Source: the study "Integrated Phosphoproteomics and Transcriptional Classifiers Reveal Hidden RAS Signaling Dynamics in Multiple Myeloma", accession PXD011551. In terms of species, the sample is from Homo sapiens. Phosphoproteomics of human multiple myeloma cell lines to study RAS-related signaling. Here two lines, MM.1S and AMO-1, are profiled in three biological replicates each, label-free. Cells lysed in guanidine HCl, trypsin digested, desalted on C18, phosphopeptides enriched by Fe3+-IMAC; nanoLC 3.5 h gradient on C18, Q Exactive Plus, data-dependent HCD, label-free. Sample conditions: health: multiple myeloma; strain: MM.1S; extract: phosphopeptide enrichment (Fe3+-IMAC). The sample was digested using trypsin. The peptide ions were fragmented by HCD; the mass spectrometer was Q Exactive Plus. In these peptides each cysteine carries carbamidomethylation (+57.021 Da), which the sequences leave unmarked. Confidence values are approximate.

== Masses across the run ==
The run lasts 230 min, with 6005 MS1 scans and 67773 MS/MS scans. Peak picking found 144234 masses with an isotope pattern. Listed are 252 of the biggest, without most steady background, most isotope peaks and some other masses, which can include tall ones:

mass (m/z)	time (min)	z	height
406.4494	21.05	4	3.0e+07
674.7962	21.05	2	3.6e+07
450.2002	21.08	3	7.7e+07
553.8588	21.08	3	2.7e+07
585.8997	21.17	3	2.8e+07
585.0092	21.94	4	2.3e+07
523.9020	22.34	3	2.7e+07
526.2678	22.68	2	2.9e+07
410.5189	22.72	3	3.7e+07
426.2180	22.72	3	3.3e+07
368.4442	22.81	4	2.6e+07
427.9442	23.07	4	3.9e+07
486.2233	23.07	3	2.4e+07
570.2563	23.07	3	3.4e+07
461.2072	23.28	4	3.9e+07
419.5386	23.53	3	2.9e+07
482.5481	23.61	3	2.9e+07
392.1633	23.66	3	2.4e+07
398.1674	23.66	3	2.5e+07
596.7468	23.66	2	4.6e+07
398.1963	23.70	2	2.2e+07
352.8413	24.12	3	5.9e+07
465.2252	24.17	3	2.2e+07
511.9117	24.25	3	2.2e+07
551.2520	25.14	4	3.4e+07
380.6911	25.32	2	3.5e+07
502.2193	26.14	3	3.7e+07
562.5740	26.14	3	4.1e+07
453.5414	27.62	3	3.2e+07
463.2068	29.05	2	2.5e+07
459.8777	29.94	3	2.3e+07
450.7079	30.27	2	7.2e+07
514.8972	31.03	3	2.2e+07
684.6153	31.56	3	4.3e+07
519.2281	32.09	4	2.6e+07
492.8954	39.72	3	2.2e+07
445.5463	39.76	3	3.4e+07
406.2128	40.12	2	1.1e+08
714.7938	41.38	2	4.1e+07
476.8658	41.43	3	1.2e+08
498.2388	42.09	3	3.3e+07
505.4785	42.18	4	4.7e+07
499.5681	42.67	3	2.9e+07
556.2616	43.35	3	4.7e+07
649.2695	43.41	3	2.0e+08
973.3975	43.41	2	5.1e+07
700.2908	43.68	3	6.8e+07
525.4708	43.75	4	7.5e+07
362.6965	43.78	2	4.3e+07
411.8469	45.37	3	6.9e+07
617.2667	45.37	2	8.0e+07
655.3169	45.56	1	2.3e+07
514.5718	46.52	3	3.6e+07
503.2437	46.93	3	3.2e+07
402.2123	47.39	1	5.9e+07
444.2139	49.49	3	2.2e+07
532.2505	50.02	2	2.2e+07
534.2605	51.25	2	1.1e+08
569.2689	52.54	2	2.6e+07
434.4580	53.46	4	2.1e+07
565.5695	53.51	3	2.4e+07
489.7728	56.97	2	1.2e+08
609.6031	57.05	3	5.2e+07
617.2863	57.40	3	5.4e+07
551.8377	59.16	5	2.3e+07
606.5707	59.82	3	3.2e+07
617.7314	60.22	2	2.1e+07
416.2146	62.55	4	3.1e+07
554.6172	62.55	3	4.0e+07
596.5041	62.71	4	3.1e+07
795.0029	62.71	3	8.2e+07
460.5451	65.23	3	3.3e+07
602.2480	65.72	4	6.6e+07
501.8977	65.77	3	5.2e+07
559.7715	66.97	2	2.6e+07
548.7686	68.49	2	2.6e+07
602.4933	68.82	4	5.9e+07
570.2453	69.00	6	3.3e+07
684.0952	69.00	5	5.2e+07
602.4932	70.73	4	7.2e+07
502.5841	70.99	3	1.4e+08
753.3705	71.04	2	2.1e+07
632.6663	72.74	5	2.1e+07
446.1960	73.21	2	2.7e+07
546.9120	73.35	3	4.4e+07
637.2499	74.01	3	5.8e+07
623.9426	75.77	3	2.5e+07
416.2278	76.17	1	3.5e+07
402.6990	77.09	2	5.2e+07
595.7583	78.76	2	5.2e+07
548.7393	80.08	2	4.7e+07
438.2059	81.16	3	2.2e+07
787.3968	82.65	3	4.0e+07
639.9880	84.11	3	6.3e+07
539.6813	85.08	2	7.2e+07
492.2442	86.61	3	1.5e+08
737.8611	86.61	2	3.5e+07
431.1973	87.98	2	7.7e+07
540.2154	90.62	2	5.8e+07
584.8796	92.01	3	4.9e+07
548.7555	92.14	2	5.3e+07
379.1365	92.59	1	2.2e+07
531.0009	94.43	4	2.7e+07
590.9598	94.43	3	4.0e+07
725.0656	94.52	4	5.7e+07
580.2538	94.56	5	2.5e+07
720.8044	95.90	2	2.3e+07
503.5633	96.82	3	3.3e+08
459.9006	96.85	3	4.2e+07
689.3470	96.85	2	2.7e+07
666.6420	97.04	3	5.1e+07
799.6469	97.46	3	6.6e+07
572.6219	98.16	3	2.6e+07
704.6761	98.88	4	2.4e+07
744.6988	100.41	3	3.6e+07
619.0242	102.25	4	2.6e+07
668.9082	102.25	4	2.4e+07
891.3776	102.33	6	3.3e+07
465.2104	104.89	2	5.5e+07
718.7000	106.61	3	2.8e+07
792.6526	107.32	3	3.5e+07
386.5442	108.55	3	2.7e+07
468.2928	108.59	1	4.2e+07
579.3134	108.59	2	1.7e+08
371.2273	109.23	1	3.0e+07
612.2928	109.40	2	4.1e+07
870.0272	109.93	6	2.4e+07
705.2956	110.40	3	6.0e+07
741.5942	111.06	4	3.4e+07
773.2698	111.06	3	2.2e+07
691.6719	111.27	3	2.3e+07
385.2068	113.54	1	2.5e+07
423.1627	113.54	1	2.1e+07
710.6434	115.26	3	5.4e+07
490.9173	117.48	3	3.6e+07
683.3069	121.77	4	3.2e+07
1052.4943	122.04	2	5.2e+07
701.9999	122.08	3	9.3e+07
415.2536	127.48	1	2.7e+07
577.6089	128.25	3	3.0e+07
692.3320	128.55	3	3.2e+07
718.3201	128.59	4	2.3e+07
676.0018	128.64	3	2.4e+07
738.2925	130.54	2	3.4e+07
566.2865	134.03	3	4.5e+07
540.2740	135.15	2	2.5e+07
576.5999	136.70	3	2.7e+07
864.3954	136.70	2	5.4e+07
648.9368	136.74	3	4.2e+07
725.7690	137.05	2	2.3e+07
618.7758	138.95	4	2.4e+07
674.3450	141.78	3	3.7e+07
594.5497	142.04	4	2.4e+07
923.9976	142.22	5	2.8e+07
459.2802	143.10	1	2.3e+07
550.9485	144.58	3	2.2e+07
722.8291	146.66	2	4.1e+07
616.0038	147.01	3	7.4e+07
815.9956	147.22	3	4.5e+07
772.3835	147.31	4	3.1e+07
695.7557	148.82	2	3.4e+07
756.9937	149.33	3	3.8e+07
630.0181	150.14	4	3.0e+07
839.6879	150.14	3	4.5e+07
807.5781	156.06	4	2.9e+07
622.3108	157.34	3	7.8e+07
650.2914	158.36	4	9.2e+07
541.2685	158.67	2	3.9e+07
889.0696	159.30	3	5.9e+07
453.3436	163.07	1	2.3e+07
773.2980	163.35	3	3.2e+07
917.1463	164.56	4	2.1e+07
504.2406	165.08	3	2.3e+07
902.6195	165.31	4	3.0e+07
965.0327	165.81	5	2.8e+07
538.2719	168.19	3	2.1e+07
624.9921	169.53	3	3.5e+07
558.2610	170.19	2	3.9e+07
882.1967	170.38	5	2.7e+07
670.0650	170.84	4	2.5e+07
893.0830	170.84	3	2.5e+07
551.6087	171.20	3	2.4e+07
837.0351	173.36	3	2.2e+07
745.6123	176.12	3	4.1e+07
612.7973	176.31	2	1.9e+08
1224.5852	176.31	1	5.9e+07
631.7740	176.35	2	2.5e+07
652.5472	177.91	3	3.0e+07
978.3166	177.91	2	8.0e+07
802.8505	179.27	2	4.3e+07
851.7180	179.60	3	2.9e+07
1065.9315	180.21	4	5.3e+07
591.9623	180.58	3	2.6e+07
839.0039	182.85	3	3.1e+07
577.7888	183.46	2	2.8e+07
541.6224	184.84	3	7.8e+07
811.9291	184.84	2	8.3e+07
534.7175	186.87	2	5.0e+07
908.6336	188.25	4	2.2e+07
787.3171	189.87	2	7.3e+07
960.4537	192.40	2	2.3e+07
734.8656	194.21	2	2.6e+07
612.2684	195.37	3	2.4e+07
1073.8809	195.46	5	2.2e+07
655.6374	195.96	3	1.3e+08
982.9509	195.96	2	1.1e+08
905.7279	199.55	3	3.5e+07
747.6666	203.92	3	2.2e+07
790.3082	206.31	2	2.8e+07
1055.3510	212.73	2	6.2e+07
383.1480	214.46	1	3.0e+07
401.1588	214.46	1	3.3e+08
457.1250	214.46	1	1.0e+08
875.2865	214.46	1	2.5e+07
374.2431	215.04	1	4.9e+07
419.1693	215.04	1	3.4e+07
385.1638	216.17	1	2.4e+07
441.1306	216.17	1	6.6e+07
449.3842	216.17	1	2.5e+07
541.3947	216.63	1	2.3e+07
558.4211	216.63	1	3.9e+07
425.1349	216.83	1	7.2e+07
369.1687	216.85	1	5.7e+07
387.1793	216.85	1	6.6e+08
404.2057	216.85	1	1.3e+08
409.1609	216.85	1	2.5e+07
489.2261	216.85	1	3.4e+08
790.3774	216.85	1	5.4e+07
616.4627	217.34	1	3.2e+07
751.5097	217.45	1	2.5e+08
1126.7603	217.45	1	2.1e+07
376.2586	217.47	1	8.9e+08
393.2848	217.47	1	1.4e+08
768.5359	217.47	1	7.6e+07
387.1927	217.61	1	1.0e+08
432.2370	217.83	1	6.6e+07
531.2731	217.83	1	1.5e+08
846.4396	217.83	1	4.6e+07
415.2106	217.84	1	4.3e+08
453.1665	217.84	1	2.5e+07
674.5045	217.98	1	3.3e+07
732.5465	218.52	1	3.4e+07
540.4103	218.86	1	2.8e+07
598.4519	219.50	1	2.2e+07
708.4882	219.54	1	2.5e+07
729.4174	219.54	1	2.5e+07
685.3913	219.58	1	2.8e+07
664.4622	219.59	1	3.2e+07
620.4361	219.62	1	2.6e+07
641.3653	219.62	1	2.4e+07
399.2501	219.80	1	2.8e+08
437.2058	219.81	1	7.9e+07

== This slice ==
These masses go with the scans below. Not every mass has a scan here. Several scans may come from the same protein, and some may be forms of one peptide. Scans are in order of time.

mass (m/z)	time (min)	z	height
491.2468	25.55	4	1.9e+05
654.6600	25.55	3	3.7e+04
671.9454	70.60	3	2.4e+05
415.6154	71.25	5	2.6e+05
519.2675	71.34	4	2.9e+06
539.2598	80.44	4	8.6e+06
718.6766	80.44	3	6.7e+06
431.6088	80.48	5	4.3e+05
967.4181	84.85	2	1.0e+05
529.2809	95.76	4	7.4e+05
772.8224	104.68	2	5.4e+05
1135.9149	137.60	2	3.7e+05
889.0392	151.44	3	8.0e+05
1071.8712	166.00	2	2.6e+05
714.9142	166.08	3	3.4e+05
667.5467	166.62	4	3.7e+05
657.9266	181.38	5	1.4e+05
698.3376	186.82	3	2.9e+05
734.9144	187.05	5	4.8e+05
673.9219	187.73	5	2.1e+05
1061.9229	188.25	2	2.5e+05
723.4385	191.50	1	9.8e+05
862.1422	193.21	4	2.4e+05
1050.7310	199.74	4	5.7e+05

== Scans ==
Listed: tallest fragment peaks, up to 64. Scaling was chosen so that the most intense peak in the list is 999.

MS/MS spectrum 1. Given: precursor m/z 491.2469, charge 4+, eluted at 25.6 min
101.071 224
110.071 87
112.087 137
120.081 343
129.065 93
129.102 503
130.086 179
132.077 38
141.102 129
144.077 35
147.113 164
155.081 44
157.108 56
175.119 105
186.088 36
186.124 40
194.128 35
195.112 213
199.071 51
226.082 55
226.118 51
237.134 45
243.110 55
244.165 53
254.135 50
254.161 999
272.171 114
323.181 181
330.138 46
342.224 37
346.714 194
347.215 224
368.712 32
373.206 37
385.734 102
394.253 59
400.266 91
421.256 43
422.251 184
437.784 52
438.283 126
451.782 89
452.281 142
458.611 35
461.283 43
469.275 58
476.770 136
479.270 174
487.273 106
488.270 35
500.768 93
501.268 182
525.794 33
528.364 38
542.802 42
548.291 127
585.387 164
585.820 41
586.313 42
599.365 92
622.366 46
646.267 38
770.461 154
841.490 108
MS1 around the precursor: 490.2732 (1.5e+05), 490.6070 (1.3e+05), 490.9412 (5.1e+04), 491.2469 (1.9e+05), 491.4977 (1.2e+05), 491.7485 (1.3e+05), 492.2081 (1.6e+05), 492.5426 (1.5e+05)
Peak annotations:
101.071: imm(Q)
112.087: imm(R-NH3)
129.102: y1-H2O+
130.086: y1-NH3+
147.113: y1+
237.134: b2-NH3+
243.110: internal-GQG
244.165: y2+
254.161: b2+
323.181: b3-H3PO4+
330.138: internal-QSN
342.224: internal-GKR
385.734: y7++
400.266: y3+
421.256: y8++
422.251: b4-H3PO4+
476.770: y9-NH3++
479.270: b5-H3PO4+
528.364: y4+
585.387: y5+
585.820: y11++
646.267: b6-H2O+
770.461: y7+
841.490: y8+
Suggested sequence: RPS[+79.9663]VGSQSNQAGQGKRPK
Posterior probability: 98%
Lower-ranked matches: none
Protein: Histone lysine demethylase PHF8 (PHF8, Q9UPP1)

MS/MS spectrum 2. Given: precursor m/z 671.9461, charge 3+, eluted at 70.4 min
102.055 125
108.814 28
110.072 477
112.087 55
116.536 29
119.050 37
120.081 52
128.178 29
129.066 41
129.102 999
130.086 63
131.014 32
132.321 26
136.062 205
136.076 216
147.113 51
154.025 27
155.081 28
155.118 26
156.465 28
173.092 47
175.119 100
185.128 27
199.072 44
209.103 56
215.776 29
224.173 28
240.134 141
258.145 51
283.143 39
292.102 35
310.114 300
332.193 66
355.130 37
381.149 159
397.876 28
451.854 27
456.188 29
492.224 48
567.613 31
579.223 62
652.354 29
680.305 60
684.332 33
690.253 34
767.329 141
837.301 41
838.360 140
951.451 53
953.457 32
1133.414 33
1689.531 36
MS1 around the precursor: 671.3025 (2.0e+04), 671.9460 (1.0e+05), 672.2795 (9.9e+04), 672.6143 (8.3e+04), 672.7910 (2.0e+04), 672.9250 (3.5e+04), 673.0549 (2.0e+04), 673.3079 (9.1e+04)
Peak annotations:
102.055: imm(E)
110.072: imm(H)
129.102: y1-H2O+
130.086: y1-NH3+
147.113: y1+
258.145: y2-NH3+
292.102: b3-H2O+
310.114: b3+
332.193: y3+
381.149: b4+
492.224: y4+
579.223: b6-H3PO4+
680.305: y6+
767.329: y7+
837.301: b8-H3PO4+
838.360: y8+
951.451: y9+
Suggested sequence: DGHAT[+79.9663]DEEKLASTSCGQK
Posterior probability: 99%
Lower-ranked matches: none
Protein: Transforming acidic coiled-coil-containing protein 1 (TACC1, O75410)

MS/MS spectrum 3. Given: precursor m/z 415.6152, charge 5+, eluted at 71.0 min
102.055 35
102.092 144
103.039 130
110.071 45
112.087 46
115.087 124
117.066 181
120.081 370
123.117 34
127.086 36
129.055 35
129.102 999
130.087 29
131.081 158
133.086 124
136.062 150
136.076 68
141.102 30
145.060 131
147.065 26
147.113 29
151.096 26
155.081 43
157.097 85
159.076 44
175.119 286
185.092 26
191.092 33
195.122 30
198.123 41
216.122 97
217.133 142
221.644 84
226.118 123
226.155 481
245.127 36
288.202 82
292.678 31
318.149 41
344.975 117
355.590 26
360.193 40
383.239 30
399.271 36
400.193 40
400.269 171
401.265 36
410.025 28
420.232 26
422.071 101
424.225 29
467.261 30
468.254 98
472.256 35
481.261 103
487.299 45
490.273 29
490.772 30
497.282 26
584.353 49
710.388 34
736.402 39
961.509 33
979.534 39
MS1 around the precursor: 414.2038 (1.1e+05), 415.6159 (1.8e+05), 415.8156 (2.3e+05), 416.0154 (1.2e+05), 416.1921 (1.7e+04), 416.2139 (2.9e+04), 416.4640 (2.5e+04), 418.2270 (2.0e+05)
Peak annotations:
112.087: imm(R-NH3)
117.066: a2+
120.081: imm(F)
145.060: b2+
175.119: y1+
292.678: y5++
383.239: y3-NH3+
400.269: y3+
467.261: b5+
487.299: y4+
490.273: b10-H2O++
490.772: b10-H2O++ 13C
584.353: y5+
979.534: b10-H2O+
Suggested sequence: SGPKPFSAPKPQTS[+79.9663]PSPKR
Posterior probability: 75%
Lower-ranked matches: SGPKPFSAPKPQT[+79.9663]SPSPKR [10%]; other [15%]
Same sequence; the site is what is uncertain.
Protein: Adenylyl cyclase-associated protein 1 (CAP1, Q01518)

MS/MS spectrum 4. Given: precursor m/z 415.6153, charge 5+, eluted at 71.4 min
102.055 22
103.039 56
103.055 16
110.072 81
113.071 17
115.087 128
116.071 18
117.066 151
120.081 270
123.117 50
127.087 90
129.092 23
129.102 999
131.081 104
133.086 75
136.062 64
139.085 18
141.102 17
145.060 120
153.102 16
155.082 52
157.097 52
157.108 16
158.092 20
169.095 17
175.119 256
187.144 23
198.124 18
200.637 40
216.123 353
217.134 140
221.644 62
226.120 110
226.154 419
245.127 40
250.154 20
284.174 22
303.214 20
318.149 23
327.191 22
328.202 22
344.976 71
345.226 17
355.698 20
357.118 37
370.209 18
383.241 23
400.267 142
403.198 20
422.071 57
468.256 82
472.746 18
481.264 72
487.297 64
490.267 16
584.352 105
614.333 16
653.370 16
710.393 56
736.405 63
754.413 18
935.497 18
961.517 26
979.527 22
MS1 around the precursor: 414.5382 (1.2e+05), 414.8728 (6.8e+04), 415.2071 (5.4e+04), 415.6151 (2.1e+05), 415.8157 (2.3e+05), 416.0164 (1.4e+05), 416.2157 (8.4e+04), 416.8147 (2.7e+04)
Peak annotations:
117.066: a2+
120.081: imm(F)
145.060: b2+
157.108: y1-H2O+
158.092: y1-NH3+
175.119: y1+
200.637: y3++
303.214: y2+
327.191: y6-H3PO4++
370.209: b4+
383.241: y3-NH3+
400.267: y3+
403.198: internal-PFSA
487.297: y4+
490.267: b10-H2O++
584.352: y5+
614.333: b6+
653.370: y6-H3PO4+
754.413: y7-H3PO4+
979.527: b10-H2O+
Suggested sequence: SGPKPFSAPKPQTS[+79.9663]PSPKR
Posterior probability: 98%
Lower-ranked matches: none
Protein: Adenylyl cyclase-associated protein 1 (CAP1, Q01518)

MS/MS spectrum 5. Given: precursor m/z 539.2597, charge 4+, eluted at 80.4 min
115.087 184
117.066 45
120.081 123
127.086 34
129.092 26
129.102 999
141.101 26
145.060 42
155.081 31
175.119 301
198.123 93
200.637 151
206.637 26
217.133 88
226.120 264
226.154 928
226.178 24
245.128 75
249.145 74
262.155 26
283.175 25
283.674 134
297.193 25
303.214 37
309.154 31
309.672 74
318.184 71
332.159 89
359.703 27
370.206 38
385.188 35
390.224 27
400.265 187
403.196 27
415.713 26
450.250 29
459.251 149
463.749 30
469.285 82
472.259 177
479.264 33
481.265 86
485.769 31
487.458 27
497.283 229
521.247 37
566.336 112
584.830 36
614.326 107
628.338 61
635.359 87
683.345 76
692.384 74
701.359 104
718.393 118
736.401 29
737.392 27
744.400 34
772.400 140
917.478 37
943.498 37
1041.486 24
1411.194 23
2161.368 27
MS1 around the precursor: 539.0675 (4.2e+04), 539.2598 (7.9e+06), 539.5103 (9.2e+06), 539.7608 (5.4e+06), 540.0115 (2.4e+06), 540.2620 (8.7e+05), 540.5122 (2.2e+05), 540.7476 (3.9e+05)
Relative to scan 4, the neutral mass is about 79.97 Da heavier. Shared peaks include that scan's b2+, b4+, b6+, y1+, y2+, y3+ and y3++.
Peak annotations:
117.066: a2+
120.081: imm(F)
145.060: b2+
175.119: y1+
200.637: y3++
283.175: internal-GPK
283.674: y5-H3PO4++
297.193: internal-APK
303.214: y2+
332.159: internal-PFS
370.206: b4+
400.265: y3+
403.196: internal-PFSA
469.285: y4-H3PO4+
566.336: y5-H3PO4+
614.326: b6+
683.345: b7-H2O+
701.359: b7+
744.400: a8+
772.400: b8+
Suggested sequence: SGPKPFSAPKPQTS[+79.9663]PS[+79.9663]PKR
Posterior probability: 90%
Lower-ranked matches: SGPKPFSAPKPQT[+79.9663]SPS[+79.9663]PKR [10%]
Same sequence; the site is what is uncertain.
Protein: Adenylyl cyclase-associated protein 1 (CAP1, Q01518)

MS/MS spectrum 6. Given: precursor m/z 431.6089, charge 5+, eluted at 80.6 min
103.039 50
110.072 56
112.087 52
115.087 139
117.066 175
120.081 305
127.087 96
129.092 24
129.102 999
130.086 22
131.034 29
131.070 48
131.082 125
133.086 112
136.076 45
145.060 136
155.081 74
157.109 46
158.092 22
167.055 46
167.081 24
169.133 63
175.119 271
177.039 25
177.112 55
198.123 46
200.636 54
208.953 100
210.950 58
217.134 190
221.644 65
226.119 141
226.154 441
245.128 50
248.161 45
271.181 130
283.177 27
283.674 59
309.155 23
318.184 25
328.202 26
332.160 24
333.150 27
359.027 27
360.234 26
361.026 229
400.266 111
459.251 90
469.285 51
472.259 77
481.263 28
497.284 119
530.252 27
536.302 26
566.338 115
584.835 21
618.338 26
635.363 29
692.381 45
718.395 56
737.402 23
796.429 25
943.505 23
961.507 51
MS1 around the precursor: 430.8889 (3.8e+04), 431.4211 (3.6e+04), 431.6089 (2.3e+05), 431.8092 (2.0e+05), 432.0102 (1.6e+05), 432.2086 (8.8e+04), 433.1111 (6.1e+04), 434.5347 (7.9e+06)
Same neutral mass as scan 5, at another charge and at about the same time. Shared peaks include that scan's b2+, y1+, y3+ and y3++.
Peak annotations:
112.087: imm(R-NH3)
117.066: a2+
120.081: imm(F)
145.060: b2+
157.109: y1-H2O+
158.092: y1-NH3+
175.119: y1+
200.636: y3++
283.177: internal-GPK
283.674: y5-H3PO4++
332.160: internal-PFS
400.266: y3+
469.285: y4-H3PO4+
530.252: y9-H3PO4++
566.338: y5-H3PO4+
Suggested sequence: SGPKPFSAPKPQTS[+79.9663]PS[+79.9663]PKR
Posterior probability: 80%
Lower-ranked matches: SGPKPFSAPKPQT[+79.9663]SPS[+79.9663]PKR [10%]
Same sequence; the site is what is uncertain.
Protein: Adenylyl cyclase-associated protein 1 (CAP1, Q01518)

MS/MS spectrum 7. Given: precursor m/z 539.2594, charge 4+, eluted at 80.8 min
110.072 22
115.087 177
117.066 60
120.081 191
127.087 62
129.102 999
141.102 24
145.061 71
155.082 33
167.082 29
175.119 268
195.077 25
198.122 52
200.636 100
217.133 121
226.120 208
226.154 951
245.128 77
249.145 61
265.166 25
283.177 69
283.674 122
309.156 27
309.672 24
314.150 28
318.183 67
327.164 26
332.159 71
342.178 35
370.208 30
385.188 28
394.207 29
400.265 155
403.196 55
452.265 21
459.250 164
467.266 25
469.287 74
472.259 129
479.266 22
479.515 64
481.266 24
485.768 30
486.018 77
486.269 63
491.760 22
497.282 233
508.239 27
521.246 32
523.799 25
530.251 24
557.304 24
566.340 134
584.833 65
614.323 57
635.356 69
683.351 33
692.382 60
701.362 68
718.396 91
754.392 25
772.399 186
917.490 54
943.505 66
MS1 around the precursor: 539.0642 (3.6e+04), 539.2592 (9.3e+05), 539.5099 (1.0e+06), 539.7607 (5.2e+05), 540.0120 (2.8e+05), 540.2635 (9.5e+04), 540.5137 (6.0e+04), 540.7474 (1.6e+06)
Same precursor as scan 5 and at about the same time. Shared peaks include scan 5's b2+, b4+, b6+, b7+, b8+, y1+, y3+ and y3++.
Peak annotations:
117.066: a2+
120.081: imm(F)
145.061: b2+
175.119: y1+
200.636: y3++
283.177: internal-GPK
283.674: y5-H3PO4++
309.156: internal-PQT-H2O
314.150: internal-PFS-H2O
327.164: internal-PQT
332.159: internal-PFS
342.178: b7-H2O++
370.208: b4+
400.265: y3+
403.196: internal-PFSA
467.266: b5+
469.287: y4-H3PO4+
530.251: y9-H3PO4++
566.340: y5-H3PO4+
614.323: b6+
683.351: b7-H2O+
701.362: b7+
754.392: b8-H2O+
772.399: b8+
Suggested sequence: SGPKPFSAPKPQTS[+79.9663]PS[+79.9663]PKR
Posterior probability: 90%
Lower-ranked matches: SGPKPFSAPKPQT[+79.9663]SPS[+79.9663]PKR [10%]
Same sequence; the site is what is uncertain.
Protein: Adenylyl cyclase-associated protein 1 (CAP1, Q01518)

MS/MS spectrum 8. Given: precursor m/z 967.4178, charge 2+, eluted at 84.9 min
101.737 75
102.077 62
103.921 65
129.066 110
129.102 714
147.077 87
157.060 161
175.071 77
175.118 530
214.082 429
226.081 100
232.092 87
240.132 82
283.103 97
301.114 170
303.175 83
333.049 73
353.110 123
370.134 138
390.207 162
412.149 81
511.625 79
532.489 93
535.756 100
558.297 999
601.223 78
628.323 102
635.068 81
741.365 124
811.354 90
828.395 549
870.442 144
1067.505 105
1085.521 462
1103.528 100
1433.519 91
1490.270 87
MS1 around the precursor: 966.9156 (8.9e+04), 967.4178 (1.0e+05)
Peak annotations:
147.077: a2+
157.060: b2-H2O+
175.071: b2+
175.118: y1+
214.082: b3-H2O+
232.092: b3+
301.114: b4-H2O+
303.175: y2+
390.207: y3+
558.297: y5+
628.323: y13-H3PO4++
741.365: y7-H3PO4+
828.395: y8-H3PO4+
1085.521: y11-H3PO4+
Suggested sequence: SSGSSSSGLGTVSNS[+79.9663]PASQR via the M+1 peak
Posterior probability: 85%
Lower-ranked matches: other [15%]
Protein: Histone lysine demethylase PHF8 (PHF8, Q9UPP1)

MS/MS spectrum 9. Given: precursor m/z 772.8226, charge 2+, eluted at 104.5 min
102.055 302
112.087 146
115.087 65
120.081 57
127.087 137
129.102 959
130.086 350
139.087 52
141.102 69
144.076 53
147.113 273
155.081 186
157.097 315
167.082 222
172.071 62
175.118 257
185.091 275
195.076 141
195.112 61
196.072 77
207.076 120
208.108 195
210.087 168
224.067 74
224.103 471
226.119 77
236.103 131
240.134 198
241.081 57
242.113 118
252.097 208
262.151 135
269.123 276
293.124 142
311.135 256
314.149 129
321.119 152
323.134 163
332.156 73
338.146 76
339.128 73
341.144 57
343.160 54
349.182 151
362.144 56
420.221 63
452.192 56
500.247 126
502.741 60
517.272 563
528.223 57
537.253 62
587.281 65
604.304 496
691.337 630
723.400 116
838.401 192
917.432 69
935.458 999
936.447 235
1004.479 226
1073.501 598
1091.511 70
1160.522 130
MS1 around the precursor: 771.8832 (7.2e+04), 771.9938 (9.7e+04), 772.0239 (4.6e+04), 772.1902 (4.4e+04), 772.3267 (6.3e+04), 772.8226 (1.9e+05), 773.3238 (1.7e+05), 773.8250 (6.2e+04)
Peak annotations:
112.087: imm(R-NH3)
120.081: imm(F)
144.076: a2+
172.071: b2+
175.118: y1+
224.103: internal-GPS-H2O
242.113: internal-GPS
252.097: b3-NH3+
262.151: y2+
269.123: b3+
332.156: y3-NH3+
338.146: b4-H2O+
339.128: b4-NH3+
343.160: internal-SSPA
349.182: y3+
420.221: y4+
500.247: y5-NH3+
502.741: y10-H3PO4++
517.272: y5+
587.281: y6-NH3+
604.304: y6+
691.337: y7+
838.401: y8+
935.458: y9+
1004.479: y10-H3PO4+
1091.511: y11-H3PO4+
Suggested sequence: NGPSSS[+79.9663]PFSSPASSR
Posterior probability: 99%
Lower-ranked matches: none
Protein: Nuclear envelope pore membrane protein POM 121C (POM121C, A8CG34) (or a close relative)

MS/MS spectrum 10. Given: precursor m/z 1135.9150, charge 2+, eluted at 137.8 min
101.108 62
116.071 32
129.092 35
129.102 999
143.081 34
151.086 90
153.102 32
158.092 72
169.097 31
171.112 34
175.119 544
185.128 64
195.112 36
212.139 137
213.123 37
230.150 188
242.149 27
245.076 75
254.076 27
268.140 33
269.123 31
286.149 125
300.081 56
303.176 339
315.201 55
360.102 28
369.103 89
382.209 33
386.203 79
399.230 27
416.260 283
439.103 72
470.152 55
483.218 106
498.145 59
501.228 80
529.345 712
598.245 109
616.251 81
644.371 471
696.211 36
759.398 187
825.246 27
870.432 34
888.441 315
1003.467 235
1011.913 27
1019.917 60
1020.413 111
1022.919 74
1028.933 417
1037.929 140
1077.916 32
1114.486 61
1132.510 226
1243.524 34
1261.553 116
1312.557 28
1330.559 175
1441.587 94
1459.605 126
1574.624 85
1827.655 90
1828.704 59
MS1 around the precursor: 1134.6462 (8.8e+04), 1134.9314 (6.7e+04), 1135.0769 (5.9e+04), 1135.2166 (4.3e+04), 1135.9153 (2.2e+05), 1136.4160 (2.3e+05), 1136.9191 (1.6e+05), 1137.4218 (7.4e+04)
Peak annotations:
101.108: a1+
158.092: y1-NH3+
175.119: y1+
212.139: b2-H2O+
213.123: b2-NH3+
230.150: b2+
242.149: internal-LQ
245.076: internal-DE
286.149: y2-NH3+
303.176: y2+
360.102: internal-DDE
386.203: b4-H3PO4+
399.230: y3-NH3+
416.260: y3+
501.228: b5-H3PO4+
529.345: y4+
616.251: b6-H3PO4+
644.371: y5+
759.398: y6+
870.432: y7-H2O+
888.441: y7+
1003.467: y8+
1132.510: y9+
1261.553: y10+
1459.605: y12-H3PO4+
Suggested sequence: KTSS[+79.9663]DDES[+79.9663]EEDEDDLLQR
Posterior probability: 65%
Lower-ranked matches: KTS[+79.9663]SDDES[+79.9663]EEDEDDLLQR [35%]
Same sequence; the site is what is uncertain.
Protein: U3 small nucleolar RNA-associated protein 18 homolog (UTP18, Q9Y5J1)

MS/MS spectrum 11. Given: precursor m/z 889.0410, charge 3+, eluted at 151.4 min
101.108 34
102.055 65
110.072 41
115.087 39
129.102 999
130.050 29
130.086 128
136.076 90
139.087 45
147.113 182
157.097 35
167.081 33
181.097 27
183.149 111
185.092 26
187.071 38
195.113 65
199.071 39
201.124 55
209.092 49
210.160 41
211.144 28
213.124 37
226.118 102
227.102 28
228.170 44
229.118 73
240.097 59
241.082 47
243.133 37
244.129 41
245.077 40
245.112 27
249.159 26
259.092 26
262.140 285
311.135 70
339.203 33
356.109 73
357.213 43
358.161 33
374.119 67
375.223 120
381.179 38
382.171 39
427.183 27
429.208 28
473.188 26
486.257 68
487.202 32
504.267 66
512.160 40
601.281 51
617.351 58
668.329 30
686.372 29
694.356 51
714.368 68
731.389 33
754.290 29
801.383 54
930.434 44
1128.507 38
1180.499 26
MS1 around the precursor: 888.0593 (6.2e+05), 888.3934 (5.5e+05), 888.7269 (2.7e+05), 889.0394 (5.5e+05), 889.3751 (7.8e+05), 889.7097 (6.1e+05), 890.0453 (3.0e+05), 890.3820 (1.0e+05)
Peak annotations:
101.108: a1+
102.055: imm(E)
129.102: y1-H2O+
130.086: y1-NH3+
147.113: y1+
210.160: b2-H2O+
211.144: b2-NH3+
228.170: b2+
244.129: y2-H2O+
245.112: y2-NH3+
262.140: y2+
339.203: b3-H2O+
356.109: internal-EED-H2O
357.213: b3+
358.161: internal-VEE
374.119: internal-EED
375.223: y3+
473.188: internal-VEED
486.257: b4+
487.202: internal-EEDL
504.267: y4+
601.281: b5+
617.351: y5+
686.372: a6+
714.368: b6+
930.434: y8-H3PO4+
Suggested sequence: KVEEDLKADEPS[+79.9663]SEES[+79.9663]DLEIDK
Posterior probability: 45%
Lower-ranked matches: KVEEDLKADEPSS[+79.9663]EES[+79.9663]DLEIDK [40%]; KVEEDLKADEPS[+79.9663]S[+79.9663]EESDLEIDK [15%]
Same sequence; the site is what is uncertain.
Protein: Putative protein FAM10A4 (ST13P4, Q8IZP2) (or a close relative)

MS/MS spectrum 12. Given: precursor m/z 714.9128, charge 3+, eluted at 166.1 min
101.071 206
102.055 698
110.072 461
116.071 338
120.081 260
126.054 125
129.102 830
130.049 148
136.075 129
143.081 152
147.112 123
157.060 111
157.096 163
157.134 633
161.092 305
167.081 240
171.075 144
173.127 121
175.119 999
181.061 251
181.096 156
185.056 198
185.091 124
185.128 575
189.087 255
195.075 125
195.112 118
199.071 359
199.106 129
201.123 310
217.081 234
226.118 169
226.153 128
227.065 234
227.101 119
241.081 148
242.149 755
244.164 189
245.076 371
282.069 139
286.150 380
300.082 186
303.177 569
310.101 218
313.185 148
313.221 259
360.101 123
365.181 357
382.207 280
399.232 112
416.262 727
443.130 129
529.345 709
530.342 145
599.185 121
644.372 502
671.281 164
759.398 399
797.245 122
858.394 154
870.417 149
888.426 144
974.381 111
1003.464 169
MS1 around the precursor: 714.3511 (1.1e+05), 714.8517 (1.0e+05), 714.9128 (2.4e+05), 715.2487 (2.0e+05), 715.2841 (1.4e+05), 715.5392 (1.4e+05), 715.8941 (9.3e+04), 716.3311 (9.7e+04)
Peak annotations:
101.071: imm(Q)
102.055: imm(E)
161.092: a2+
171.075: b2-H2O+
175.119: y1+
189.087: b2+
286.150: y2-NH3+
303.177: y2+
360.101: internal-DDE
399.232: y3-NH3+
416.262: y3+
529.345: y4+
644.372: y5+
759.398: y6+
1003.464: y8+
Suggested sequence: TSS[+79.9663]DDES[+79.9663]EEDEDDLLQR
Posterior probability: 70%
Lower-ranked matches: TS[+79.9663]SDDES[+79.9663]EEDEDDLLQR [15%]; TS[+79.9663]S[+79.9663]DDESEEDEDDLLQR [10%]
Same sequence; the site is what is uncertain.
Protein: U3 small nucleolar RNA-associated protein 18 homolog (UTP18, Q9Y5J1)

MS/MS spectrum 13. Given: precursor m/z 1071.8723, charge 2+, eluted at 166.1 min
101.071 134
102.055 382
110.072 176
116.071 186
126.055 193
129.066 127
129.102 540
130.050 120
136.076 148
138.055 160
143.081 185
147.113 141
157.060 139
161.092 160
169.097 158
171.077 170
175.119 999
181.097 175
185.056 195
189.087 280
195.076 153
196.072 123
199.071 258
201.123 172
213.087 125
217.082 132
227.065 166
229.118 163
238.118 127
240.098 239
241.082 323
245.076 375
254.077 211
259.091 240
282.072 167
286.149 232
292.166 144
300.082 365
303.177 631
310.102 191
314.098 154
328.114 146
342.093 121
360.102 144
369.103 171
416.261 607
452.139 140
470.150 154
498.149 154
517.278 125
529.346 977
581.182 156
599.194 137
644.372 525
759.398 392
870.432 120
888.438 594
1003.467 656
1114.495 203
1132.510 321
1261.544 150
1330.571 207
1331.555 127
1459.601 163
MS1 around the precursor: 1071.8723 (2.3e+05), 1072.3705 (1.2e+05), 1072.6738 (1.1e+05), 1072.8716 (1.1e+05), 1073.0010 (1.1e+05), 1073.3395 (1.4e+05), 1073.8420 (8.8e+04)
Peak annotations:
101.071: imm(Q)
102.055: imm(E)
161.092: a2+
171.077: b2-H2O+
175.119: y1+
189.087: b2+
201.123: internal-DL-CO
217.082: internal-DE-CO
227.065: internal-DE-H2O
229.118: internal-DL
241.082: internal-EE-H2O
245.076: internal-DE
259.091: internal-EE
286.149: y2-NH3+
303.177: y2+
342.093: internal-DDE-H2O
360.102: internal-DDE
416.261: y3+
529.346: y4+
644.372: y5+
759.398: y6+
870.432: y7-H2O+
888.438: y7+
1003.467: y8+
1114.495: y9-H2O+
1132.510: y9+
1261.544: y10+
1330.571: y11-H3PO4+
Suggested sequence: TSS[+79.9663]DDES[+79.9663]EEDEDDLLQR
Posterior probability: 75%
Lower-ranked matches: TS[+79.9663]SDDES[+79.9663]EEDEDDLLQR [20%]
Same sequence; the site is what is uncertain.
Protein: U3 small nucleolar RNA-associated protein 18 homolog (UTP18, Q9Y5J1)

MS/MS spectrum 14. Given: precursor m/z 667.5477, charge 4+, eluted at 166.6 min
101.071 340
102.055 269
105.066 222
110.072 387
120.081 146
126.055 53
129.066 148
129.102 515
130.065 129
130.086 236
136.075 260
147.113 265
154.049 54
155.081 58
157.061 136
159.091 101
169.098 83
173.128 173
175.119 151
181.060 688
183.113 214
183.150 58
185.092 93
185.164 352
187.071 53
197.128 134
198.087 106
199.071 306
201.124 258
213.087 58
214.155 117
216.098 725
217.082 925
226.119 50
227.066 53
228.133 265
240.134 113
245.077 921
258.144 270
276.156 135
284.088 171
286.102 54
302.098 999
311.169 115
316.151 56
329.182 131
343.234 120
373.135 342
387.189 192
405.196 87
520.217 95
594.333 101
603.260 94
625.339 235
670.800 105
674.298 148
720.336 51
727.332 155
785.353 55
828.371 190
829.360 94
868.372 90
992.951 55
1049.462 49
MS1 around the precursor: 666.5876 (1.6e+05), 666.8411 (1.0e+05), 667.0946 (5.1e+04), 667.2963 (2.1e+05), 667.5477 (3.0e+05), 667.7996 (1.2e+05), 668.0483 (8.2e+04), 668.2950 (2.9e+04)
Peak annotations:
101.071: imm(Q)
102.055: imm(E)
110.072: imm(H)
129.066: internal-GA
129.102: y1-H2O+
130.086: y1-NH3+
147.113: y1+
173.128: internal-IS-CO
183.113: internal-IS-H2O
187.071: internal-EG
198.087: internal-SQ-H2O
201.124: internal-IS
216.098: internal-SQ
217.082: a2+
227.066: b2-H2O+
228.133: internal-GAV
245.077: b2+
258.144: y2-H2O+
276.156: y2+
284.088: b3-H2O+
302.098: b3+
311.169: internal-ISQ-H2O
316.151: internal-ISD
329.182: internal-ISQ
373.135: b4+
387.189: y3-H2O+
405.196: y3+
603.260: y5-H3PO4+
670.800: y12-H3PO4++
674.298: y6-H3PO4+
727.332: y13-H3PO4++
828.371: y15-H3PO4++
868.372: y8-H3PO4+
Suggested sequence: DEGAVISQISDISNRDGHAT[+79.9663]DEEK via the M+1 peak
Posterior probability: 75%
Lower-ranked matches: DEGAVISQISDIS[+79.9663]NRDGHATDEEK via the M+1 peak [25%]
Same sequence; the site is what is uncertain.
Protein: Transforming acidic coiled-coil-containing protein 1 (TACC1, O75410)

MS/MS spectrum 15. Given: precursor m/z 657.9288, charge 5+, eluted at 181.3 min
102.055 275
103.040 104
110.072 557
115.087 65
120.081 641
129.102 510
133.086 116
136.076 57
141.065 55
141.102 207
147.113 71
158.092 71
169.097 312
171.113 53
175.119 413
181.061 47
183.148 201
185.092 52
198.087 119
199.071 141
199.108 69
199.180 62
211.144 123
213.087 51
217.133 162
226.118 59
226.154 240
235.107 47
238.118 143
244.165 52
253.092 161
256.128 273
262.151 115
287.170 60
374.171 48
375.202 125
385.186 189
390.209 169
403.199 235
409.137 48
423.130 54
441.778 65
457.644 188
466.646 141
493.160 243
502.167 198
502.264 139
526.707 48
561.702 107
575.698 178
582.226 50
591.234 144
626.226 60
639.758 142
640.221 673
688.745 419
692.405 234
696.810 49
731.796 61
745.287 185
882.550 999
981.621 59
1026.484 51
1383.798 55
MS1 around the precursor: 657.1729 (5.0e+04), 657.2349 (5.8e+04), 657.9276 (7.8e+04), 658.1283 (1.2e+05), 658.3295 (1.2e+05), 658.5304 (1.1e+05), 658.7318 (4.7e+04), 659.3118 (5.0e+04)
Peak annotations:
102.055: imm(E)
110.072: imm(H)
120.081: imm(F)
141.102: internal-PA-CO
158.092: y1-NH3+
169.097: internal-PA
171.113: internal-VA
175.119: y1+
183.148: internal-PL-CO
211.144: internal-PL
226.154: internal-PK
235.107: internal-SF
238.118: internal-PAS-H2O
253.092: b2+
256.128: internal-PAS
374.171: internal-FEP
403.199: internal-PASF
423.130: b8++
441.778: y8++
457.644: b9-H2O++
466.646: b9++
493.160: b10-H2O++
502.167: b10++
502.264: internal-PASFV
526.707: b11-H3PO4++
575.698: b11++
591.234: b12-H3PO4++
639.758: b13-H3PO4++
640.221: b12++
688.745: b13++
692.405: y13++
745.287: b14++
882.550: y8+
981.621: y9+
1383.798: y13+
Suggested sequence: HDS[+79.9663]SGSGHSAFEPLVASGVPASFVPKPGSLKR
Posterior probability: 35%
Lower-ranked matches: HDSS[+79.9663]GSGHSAFEPLVASGVPASFVPKPGSLKR [25%]; HDSSGS[+79.9663]GHSAFEPLVASGVPASFVPKPGSLKR [25%]; other [15%]
Same sequence; the site is what is uncertain.
Protein: Nuclear envelope pore membrane protein POM 121C (POM121C, A8CG34)

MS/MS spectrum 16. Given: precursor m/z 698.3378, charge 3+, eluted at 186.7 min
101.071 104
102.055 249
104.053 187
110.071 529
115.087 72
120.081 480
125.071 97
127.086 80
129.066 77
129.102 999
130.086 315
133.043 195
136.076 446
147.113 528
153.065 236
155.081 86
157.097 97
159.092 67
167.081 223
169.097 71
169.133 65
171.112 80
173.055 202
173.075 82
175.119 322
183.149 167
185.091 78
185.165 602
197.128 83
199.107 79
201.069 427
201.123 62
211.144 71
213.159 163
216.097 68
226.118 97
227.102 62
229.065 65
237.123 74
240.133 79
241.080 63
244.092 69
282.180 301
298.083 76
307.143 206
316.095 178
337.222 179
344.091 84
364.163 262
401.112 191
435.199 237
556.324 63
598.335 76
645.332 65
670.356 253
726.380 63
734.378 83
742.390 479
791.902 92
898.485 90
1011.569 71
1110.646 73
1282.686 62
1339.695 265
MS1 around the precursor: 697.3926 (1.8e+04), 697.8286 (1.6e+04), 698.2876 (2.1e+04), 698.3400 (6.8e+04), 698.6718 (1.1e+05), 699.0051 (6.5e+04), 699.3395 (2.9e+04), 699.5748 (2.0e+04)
Peak annotations:
104.053: imm(M)
129.102: y1-H2O+
130.086: y1-NH3+
133.043: imm(C(cam))
147.113: y1+
185.165: a2+
213.159: b2+
244.092: internal-DGA
282.180: b3-H3PO4+
307.143: y2+
364.163: y3+
435.199: y4+
645.332: y6+
670.356: y13++
734.378: y15++
742.390: y7+
791.902: y16++
898.485: y8+
1011.569: y9+
1110.646: y10+
1282.686: y12+
1339.695: y13+
Suggested sequence: VLS[+79.9663]MDGAGGDVLRPPLAGCK
Posterior probability: 99%
Lower-ranked matches: none
Protein: Pecanex-like protein 3 (PCNX3, Q9H6A9)

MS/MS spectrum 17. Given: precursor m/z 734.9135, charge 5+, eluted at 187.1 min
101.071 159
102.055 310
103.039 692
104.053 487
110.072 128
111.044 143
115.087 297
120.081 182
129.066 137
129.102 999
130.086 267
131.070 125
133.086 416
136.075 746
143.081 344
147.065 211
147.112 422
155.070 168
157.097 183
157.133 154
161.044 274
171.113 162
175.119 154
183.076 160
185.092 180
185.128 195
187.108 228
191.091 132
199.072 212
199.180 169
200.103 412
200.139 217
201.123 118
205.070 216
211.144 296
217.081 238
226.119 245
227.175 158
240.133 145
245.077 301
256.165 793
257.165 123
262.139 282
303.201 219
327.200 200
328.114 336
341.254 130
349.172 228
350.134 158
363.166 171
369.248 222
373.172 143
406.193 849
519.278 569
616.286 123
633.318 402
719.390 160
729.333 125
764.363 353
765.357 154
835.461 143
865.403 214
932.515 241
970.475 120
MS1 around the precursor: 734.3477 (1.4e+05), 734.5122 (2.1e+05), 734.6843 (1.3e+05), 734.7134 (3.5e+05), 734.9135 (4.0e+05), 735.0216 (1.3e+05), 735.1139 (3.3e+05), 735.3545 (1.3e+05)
Peak annotations:
101.071: imm(Q)
102.055: imm(E)
104.053: imm(M)
115.087: a2+
129.102: y1-H2O+
130.086: y1-NH3+
136.075: imm(Y)
143.081: b2+
147.112: y1+
256.165: b3+
262.139: y2+
341.254: a4+
349.172: y3+
350.134: internal-YAD
363.166: internal-AQY
369.248: b4+
373.172: internal-DEK
406.193: y4+
519.278: y5+
616.286: y6-NH3+
633.318: y6+
764.363: y7+
865.403: y8+
Suggested sequence: AALLAQYADVT[+79.9663]DEEDEADEKDDSGATTMNIGSDK via the M+2 peak
Posterior probability: 40%
Lower-ranked matches: AALLAQYADVTDEEDEADEKDDS[+79.9663]GATTMNIGSDK via the M+2 peak [30%]; AALLAQY[+79.9663]ADVTDEEDEADEKDDSGATTMNIGSDK via the M+2 peak [10%]; AALLAQYADVTDEEDEADEKDDSGAT[+79.9663]TMNIGSDK via the M+2 peak [10%]
Same sequence; the site is what is uncertain.
Protein: Coiled-coil domain-containing protein 43 (CCDC43, Q96MW1)

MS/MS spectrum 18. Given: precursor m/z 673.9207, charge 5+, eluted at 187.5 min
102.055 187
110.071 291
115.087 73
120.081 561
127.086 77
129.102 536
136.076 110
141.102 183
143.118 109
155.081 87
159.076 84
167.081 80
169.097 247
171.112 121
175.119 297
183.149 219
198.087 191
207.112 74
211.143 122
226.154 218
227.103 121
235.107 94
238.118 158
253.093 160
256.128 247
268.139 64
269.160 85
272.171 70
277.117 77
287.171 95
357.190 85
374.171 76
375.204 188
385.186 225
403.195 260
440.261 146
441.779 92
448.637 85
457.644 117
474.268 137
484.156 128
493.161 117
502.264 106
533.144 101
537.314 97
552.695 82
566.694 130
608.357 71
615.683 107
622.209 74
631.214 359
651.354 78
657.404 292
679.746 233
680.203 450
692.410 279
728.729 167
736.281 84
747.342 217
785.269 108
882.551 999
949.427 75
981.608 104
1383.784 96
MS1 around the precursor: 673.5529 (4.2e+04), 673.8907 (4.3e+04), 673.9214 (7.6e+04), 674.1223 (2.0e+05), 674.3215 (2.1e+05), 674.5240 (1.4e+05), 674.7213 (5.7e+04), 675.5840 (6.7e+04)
Peak annotations:
102.055: imm(E)
110.071: imm(H)
120.081: imm(F)
127.086: internal-PG-CO
141.102: internal-PA-CO
143.118: internal-VA-CO
155.081: internal-PG
159.076: internal-SA
169.097: internal-PA
171.112: internal-VA
175.119: y1+
183.149: internal-PL-CO
207.112: internal-SF-CO
211.143: internal-PL
226.154: internal-PK
227.103: internal-EP
235.107: internal-SF
238.118: internal-PAS-H2O
253.093: b2+
256.128: internal-PAS
277.117: internal-FE
374.171: internal-FEP
403.195: internal-PASF
441.779: y8++
457.644: b9-H3PO4++
493.161: b10-H3PO4++
502.264: internal-PASFV
533.144: b10-H2O++
566.694: b11-H3PO4++
608.357: y11++
615.683: b11++
631.214: b12-H3PO4++
657.404: y6+
679.746: b13-H3PO4++
680.203: b12++
692.410: y13++
728.729: b13++
736.281: b14-H3PO4++
785.269: b14++
882.551: y8+
981.608: y9+
Suggested sequence: HDS[+79.9663]SGS[+79.9663]GHSAFEPLVASGVPASFVPKPGSLKR
Posterior probability: 15%
Lower-ranked matches: HDS[+79.9663]S[+79.9663]GSGHSAFEPLVASGVPASFVPKPGSLKR [15%]; HDS[+79.9663]SGSGHS[+79.9663]AFEPLVASGVPASFVPKPGSLKR [15%]; HDSS[+79.9663]GS[+79.9663]GHSAFEPLVASGVPASFVPKPGSLKR [15%]; other [40%]
Same sequence; the site is what is uncertain.
Protein: Nuclear envelope pore membrane protein POM 121C (POM121C, A8CG34), if the peptide is right

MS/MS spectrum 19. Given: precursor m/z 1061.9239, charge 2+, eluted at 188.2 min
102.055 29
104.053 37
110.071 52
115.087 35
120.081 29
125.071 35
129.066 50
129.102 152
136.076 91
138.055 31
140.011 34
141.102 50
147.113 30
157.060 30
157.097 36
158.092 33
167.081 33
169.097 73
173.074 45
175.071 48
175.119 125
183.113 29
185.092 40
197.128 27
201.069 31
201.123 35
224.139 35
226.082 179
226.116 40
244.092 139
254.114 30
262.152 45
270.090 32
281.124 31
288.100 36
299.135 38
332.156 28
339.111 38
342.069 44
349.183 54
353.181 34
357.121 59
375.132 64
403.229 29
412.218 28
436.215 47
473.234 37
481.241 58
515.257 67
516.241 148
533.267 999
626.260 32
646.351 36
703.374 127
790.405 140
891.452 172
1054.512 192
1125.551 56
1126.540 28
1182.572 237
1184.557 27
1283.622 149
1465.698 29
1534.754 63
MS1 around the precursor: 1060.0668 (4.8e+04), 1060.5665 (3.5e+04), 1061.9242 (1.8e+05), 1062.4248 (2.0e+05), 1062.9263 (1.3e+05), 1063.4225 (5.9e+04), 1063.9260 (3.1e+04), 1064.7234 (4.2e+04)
Peak annotations:
104.053: imm(M)
129.066: internal-GA
136.076: imm(Y)
157.060: b2-H2O+
157.097: internal-PS-CO
158.092: y1-NH3+
167.081: internal-PS-H2O
175.071: b2+
175.119: y1+
185.092: internal-PS
244.092: b3-H3PO4+
262.152: y2+
332.156: y3-NH3+
342.069: b3+
349.183: y3+
375.132: b4-H3PO4+
436.215: y4+
515.257: y5-H2O+
516.241: y5-NH3+
533.267: y5+
646.351: y6+
703.374: y7+
790.405: y8+
891.452: y9+
1054.512: y10+
1125.551: y11+
1182.572: y12+
1283.622: y13+
Suggested sequence: SSS[+79.9663]MSS[+79.9663]LTGAYTSGIPSSSR
Posterior probability: 45%
Lower-ranked matches: SSS[+79.9663]MS[+79.9663]SLTGAYTSGIPSSSR [40%]; other [15%]
Same sequence; the site is what is uncertain.
Protein: Nuclear envelope pore membrane protein POM 121C (POM121C, A8CG34)

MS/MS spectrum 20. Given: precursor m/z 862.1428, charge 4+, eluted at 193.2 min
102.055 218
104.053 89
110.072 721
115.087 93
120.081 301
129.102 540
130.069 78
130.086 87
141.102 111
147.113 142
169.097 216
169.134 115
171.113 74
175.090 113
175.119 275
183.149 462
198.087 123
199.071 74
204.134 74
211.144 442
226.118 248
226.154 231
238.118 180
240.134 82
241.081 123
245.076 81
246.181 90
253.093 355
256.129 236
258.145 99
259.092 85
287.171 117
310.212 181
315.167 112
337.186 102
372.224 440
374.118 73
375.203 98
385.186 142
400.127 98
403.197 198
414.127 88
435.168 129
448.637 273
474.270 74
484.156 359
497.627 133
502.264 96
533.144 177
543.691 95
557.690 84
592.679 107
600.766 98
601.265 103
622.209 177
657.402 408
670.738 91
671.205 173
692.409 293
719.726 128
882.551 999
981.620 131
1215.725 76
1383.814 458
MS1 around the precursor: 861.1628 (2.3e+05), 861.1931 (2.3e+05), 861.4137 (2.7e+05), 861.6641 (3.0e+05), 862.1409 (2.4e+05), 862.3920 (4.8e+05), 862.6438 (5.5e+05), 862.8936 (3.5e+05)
Peak annotations:
102.055: imm(E)
110.072: imm(H)
120.081: imm(F)
175.119: y1+
238.118: internal-PAS-H2O
240.134: internal-VAS-H2O
253.093: b2+
256.129: internal-PAS
258.145: internal-VAS
310.212: internal-PLV
315.167: internal-VASG
403.197: internal-PASF
414.127: b8-H3PO4++
497.627: b9-H3PO4++
502.264: internal-PASFV
533.144: b10-H3PO4++
657.402: y6+
671.205: b12-H3PO4++
692.409: y13++
719.726: b13-H3PO4++
882.551: y8+
981.620: y9+
1215.725: y11+
1383.814: y13+
Suggested sequence: HDS[+79.9663]S[+79.9663]GSGHS[+79.9663]AFEPLVASGVPASFVPKPGSLKR
Posterior probability: 30%
Lower-ranked matches: HDSS[+79.9663]GS[+79.9663]GHS[+79.9663]AFEPLVASGVPASFVPKPGSLKR [25%]; HDS[+79.9663]SGS[+79.9663]GHS[+79.9663]AFEPLVASGVPASFVPKPGSLKR [25%]; HDS[+79.9663]S[+79.9663]GS[+79.9663]GHSAFEPLVASGVPASFVPKPGSLKR [5%]
Same sequence; the site is what is uncertain.
Protein: Nuclear envelope pore membrane protein POM 121C (POM121C, A8CG34)

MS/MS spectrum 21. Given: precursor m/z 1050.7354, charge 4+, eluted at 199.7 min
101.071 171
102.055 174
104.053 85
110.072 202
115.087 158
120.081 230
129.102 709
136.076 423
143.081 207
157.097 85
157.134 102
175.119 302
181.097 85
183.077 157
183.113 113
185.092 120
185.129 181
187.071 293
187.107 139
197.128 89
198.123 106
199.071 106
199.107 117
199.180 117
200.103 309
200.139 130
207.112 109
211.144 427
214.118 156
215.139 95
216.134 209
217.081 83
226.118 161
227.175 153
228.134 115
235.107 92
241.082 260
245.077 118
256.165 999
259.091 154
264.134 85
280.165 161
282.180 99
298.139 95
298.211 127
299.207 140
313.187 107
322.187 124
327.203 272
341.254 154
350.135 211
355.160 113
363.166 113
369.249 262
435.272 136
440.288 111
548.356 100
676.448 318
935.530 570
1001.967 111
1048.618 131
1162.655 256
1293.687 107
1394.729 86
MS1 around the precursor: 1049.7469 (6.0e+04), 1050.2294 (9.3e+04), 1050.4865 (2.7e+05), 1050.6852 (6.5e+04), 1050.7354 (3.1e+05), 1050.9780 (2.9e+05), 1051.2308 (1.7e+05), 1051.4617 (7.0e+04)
Peak annotations:
101.071: imm(Q)
102.055: imm(E)
104.053: imm(M)
115.087: a2+
120.081: imm(F)
136.076: imm(Y)
143.081: b2+
175.119: y1+
256.165: b3+
298.211: internal-ALL
313.187: internal-LAQ
322.187: y2+
341.254: a4+
369.249: b4+
435.272: y3+
440.288: b5+
548.356: y4+
676.448: y5+
935.530: y8+
1048.618: y9+
1162.655: y10+
1293.687: y11+
1394.729: y12+
Suggested sequence: AALLAQY[+79.9663]ADVTDEEDEADEKDDSGATTMNIGSDKLLFR via the M+2 peak
Posterior probability: 30%
Lower-ranked matches: AALLAQYADVT[+79.9663]DEEDEADEKDDSGATTMNIGSDKLLFR via the M+2 peak [25%]; AALLAQYADVTDEEDEADEKDDS[+79.9663]GATTMNIGSDKLLFR via the M+2 peak [25%]; AALLAQYADVTDEEDEADEKDDSGAT[+79.9663]TMNIGSDKLLFR via the M+2 peak [10%]; other [10%]
Same sequence; the site is what is uncertain.
Protein: Coiled-coil domain-containing protein 43 (CCDC43, Q96MW1)

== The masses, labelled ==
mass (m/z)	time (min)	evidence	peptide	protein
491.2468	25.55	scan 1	RPS[+79.9663]VGSQSNQAGQGKRPK	PHF8
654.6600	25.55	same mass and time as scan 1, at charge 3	RPS[+79.9663]VGSQSNQAGQGKRPK	PHF8
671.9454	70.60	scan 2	DGHAT[+79.9663]DEEKLASTSCGQK	TACC1
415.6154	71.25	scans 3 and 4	SGPKPFSAPKPQTS[+79.9663]PSPKR	CAP1
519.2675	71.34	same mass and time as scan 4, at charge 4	SGPKPFSAPKPQTS[+79.9663]PSPKR	CAP1
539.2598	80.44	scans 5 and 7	SGPKPFSAPKPQTS[+79.9663]PS[+79.9663]PKR (site uncertain)	CAP1
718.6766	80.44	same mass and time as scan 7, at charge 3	SGPKPFSAPKPQTS[+79.9663]PS[+79.9663]PKR (site uncertain)	CAP1
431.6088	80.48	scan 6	SGPKPFSAPKPQTS[+79.9663]PS[+79.9663]PKR (site uncertain)	CAP1
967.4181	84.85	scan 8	SSGSSSSGLGTVSNS[+79.9663]PASQR via the M+1 peak	PHF8
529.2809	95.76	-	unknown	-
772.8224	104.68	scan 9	NGPSSS[+79.9663]PFSSPASSR	POM121C (or a close relative)
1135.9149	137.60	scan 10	KTSS[+79.9663]DDES[+79.9663]EEDEDDLLQR (site uncertain)	UTP18
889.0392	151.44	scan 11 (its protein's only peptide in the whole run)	KVEEDLKADEPS[+79.9663]SEES[+79.9663]DLEIDK (site uncertain)	ST13P4 (or a close relative) (rests on one peptide)
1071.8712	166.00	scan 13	TSS[+79.9663]DDES[+79.9663]EEDEDDLLQR (site uncertain)	UTP18
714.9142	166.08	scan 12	TSS[+79.9663]DDES[+79.9663]EEDEDDLLQR (site uncertain)	UTP18
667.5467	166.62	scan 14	DEGAVISQISDISNRDGHAT[+79.9663]DEEK via the M+1 peak (site uncertain)	TACC1
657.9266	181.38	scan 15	HDS[+79.9663]SGSGHSAFEPLVASGVPASFVPKPGSLKR (site uncertain)	POM121C
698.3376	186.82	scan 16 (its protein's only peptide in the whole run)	VLS[+79.9663]MDGAGGDVLRPPLAGCK	PCNX3 (rests on one peptide)
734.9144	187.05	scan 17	AALLAQYADVT[+79.9663]DEEDEADEKDDSGATTMNIGSDK via the M+2 peak (site uncertain)	CCDC43
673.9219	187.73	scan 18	HDS[+79.9663]SGS[+79.9663]GHSAFEPLVASGVPASFVPKPGSLKR (only a guess)	POM121C, if the peptide is right
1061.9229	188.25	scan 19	SSS[+79.9663]MSS[+79.9663]LTGAYTSGIPSSSR (site uncertain)	POM121C
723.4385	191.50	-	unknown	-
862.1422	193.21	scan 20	HDS[+79.9663]S[+79.9663]GSGHS[+79.9663]AFEPLVASGVPASFVPKPGSLKR (site uncertain)	POM121C
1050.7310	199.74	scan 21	AALLAQY[+79.9663]ADVTDEEDEADEKDDSGATTMNIGSDKLLFR via the M+2 peak (site uncertain)	CCDC43

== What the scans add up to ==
- Scans 1 and 8: 2 peptides of Histone lysine demethylase PHF8 (PHF8, Q9UPP1). These scans cover residues 790-809 and 1019-1036 of its 1060 residues.
- Scans 2 and 14: 2 peptides of Transforming acidic coiled-coil-containing protein 1 (TACC1, O75410). These scans cover residues 485-517 of its 805 residues.
- Scans 9, 15, 19 and 20: 3 peptides of Nuclear envelope pore membrane protein POM 121C (POM121C, A8CG34). These scans cover residues 320-351, 368-387 and 407-421 of its 1229 residues. 1 of the peptides could also come from a close relative. Scan 18 may belong here too.
- Scans 10, 12 and 13: 2 peptides of U3 small nucleolar RNA-associated protein 18 homolog (UTP18, Q9Y5J1). These scans cover residues 203-220 of its 556 residues.
- Scans 17 and 21: 2 peptides of Coiled-coil domain-containing protein 43 (CCDC43, Q96MW1). These scans cover residues 129-166 of its 224 residues.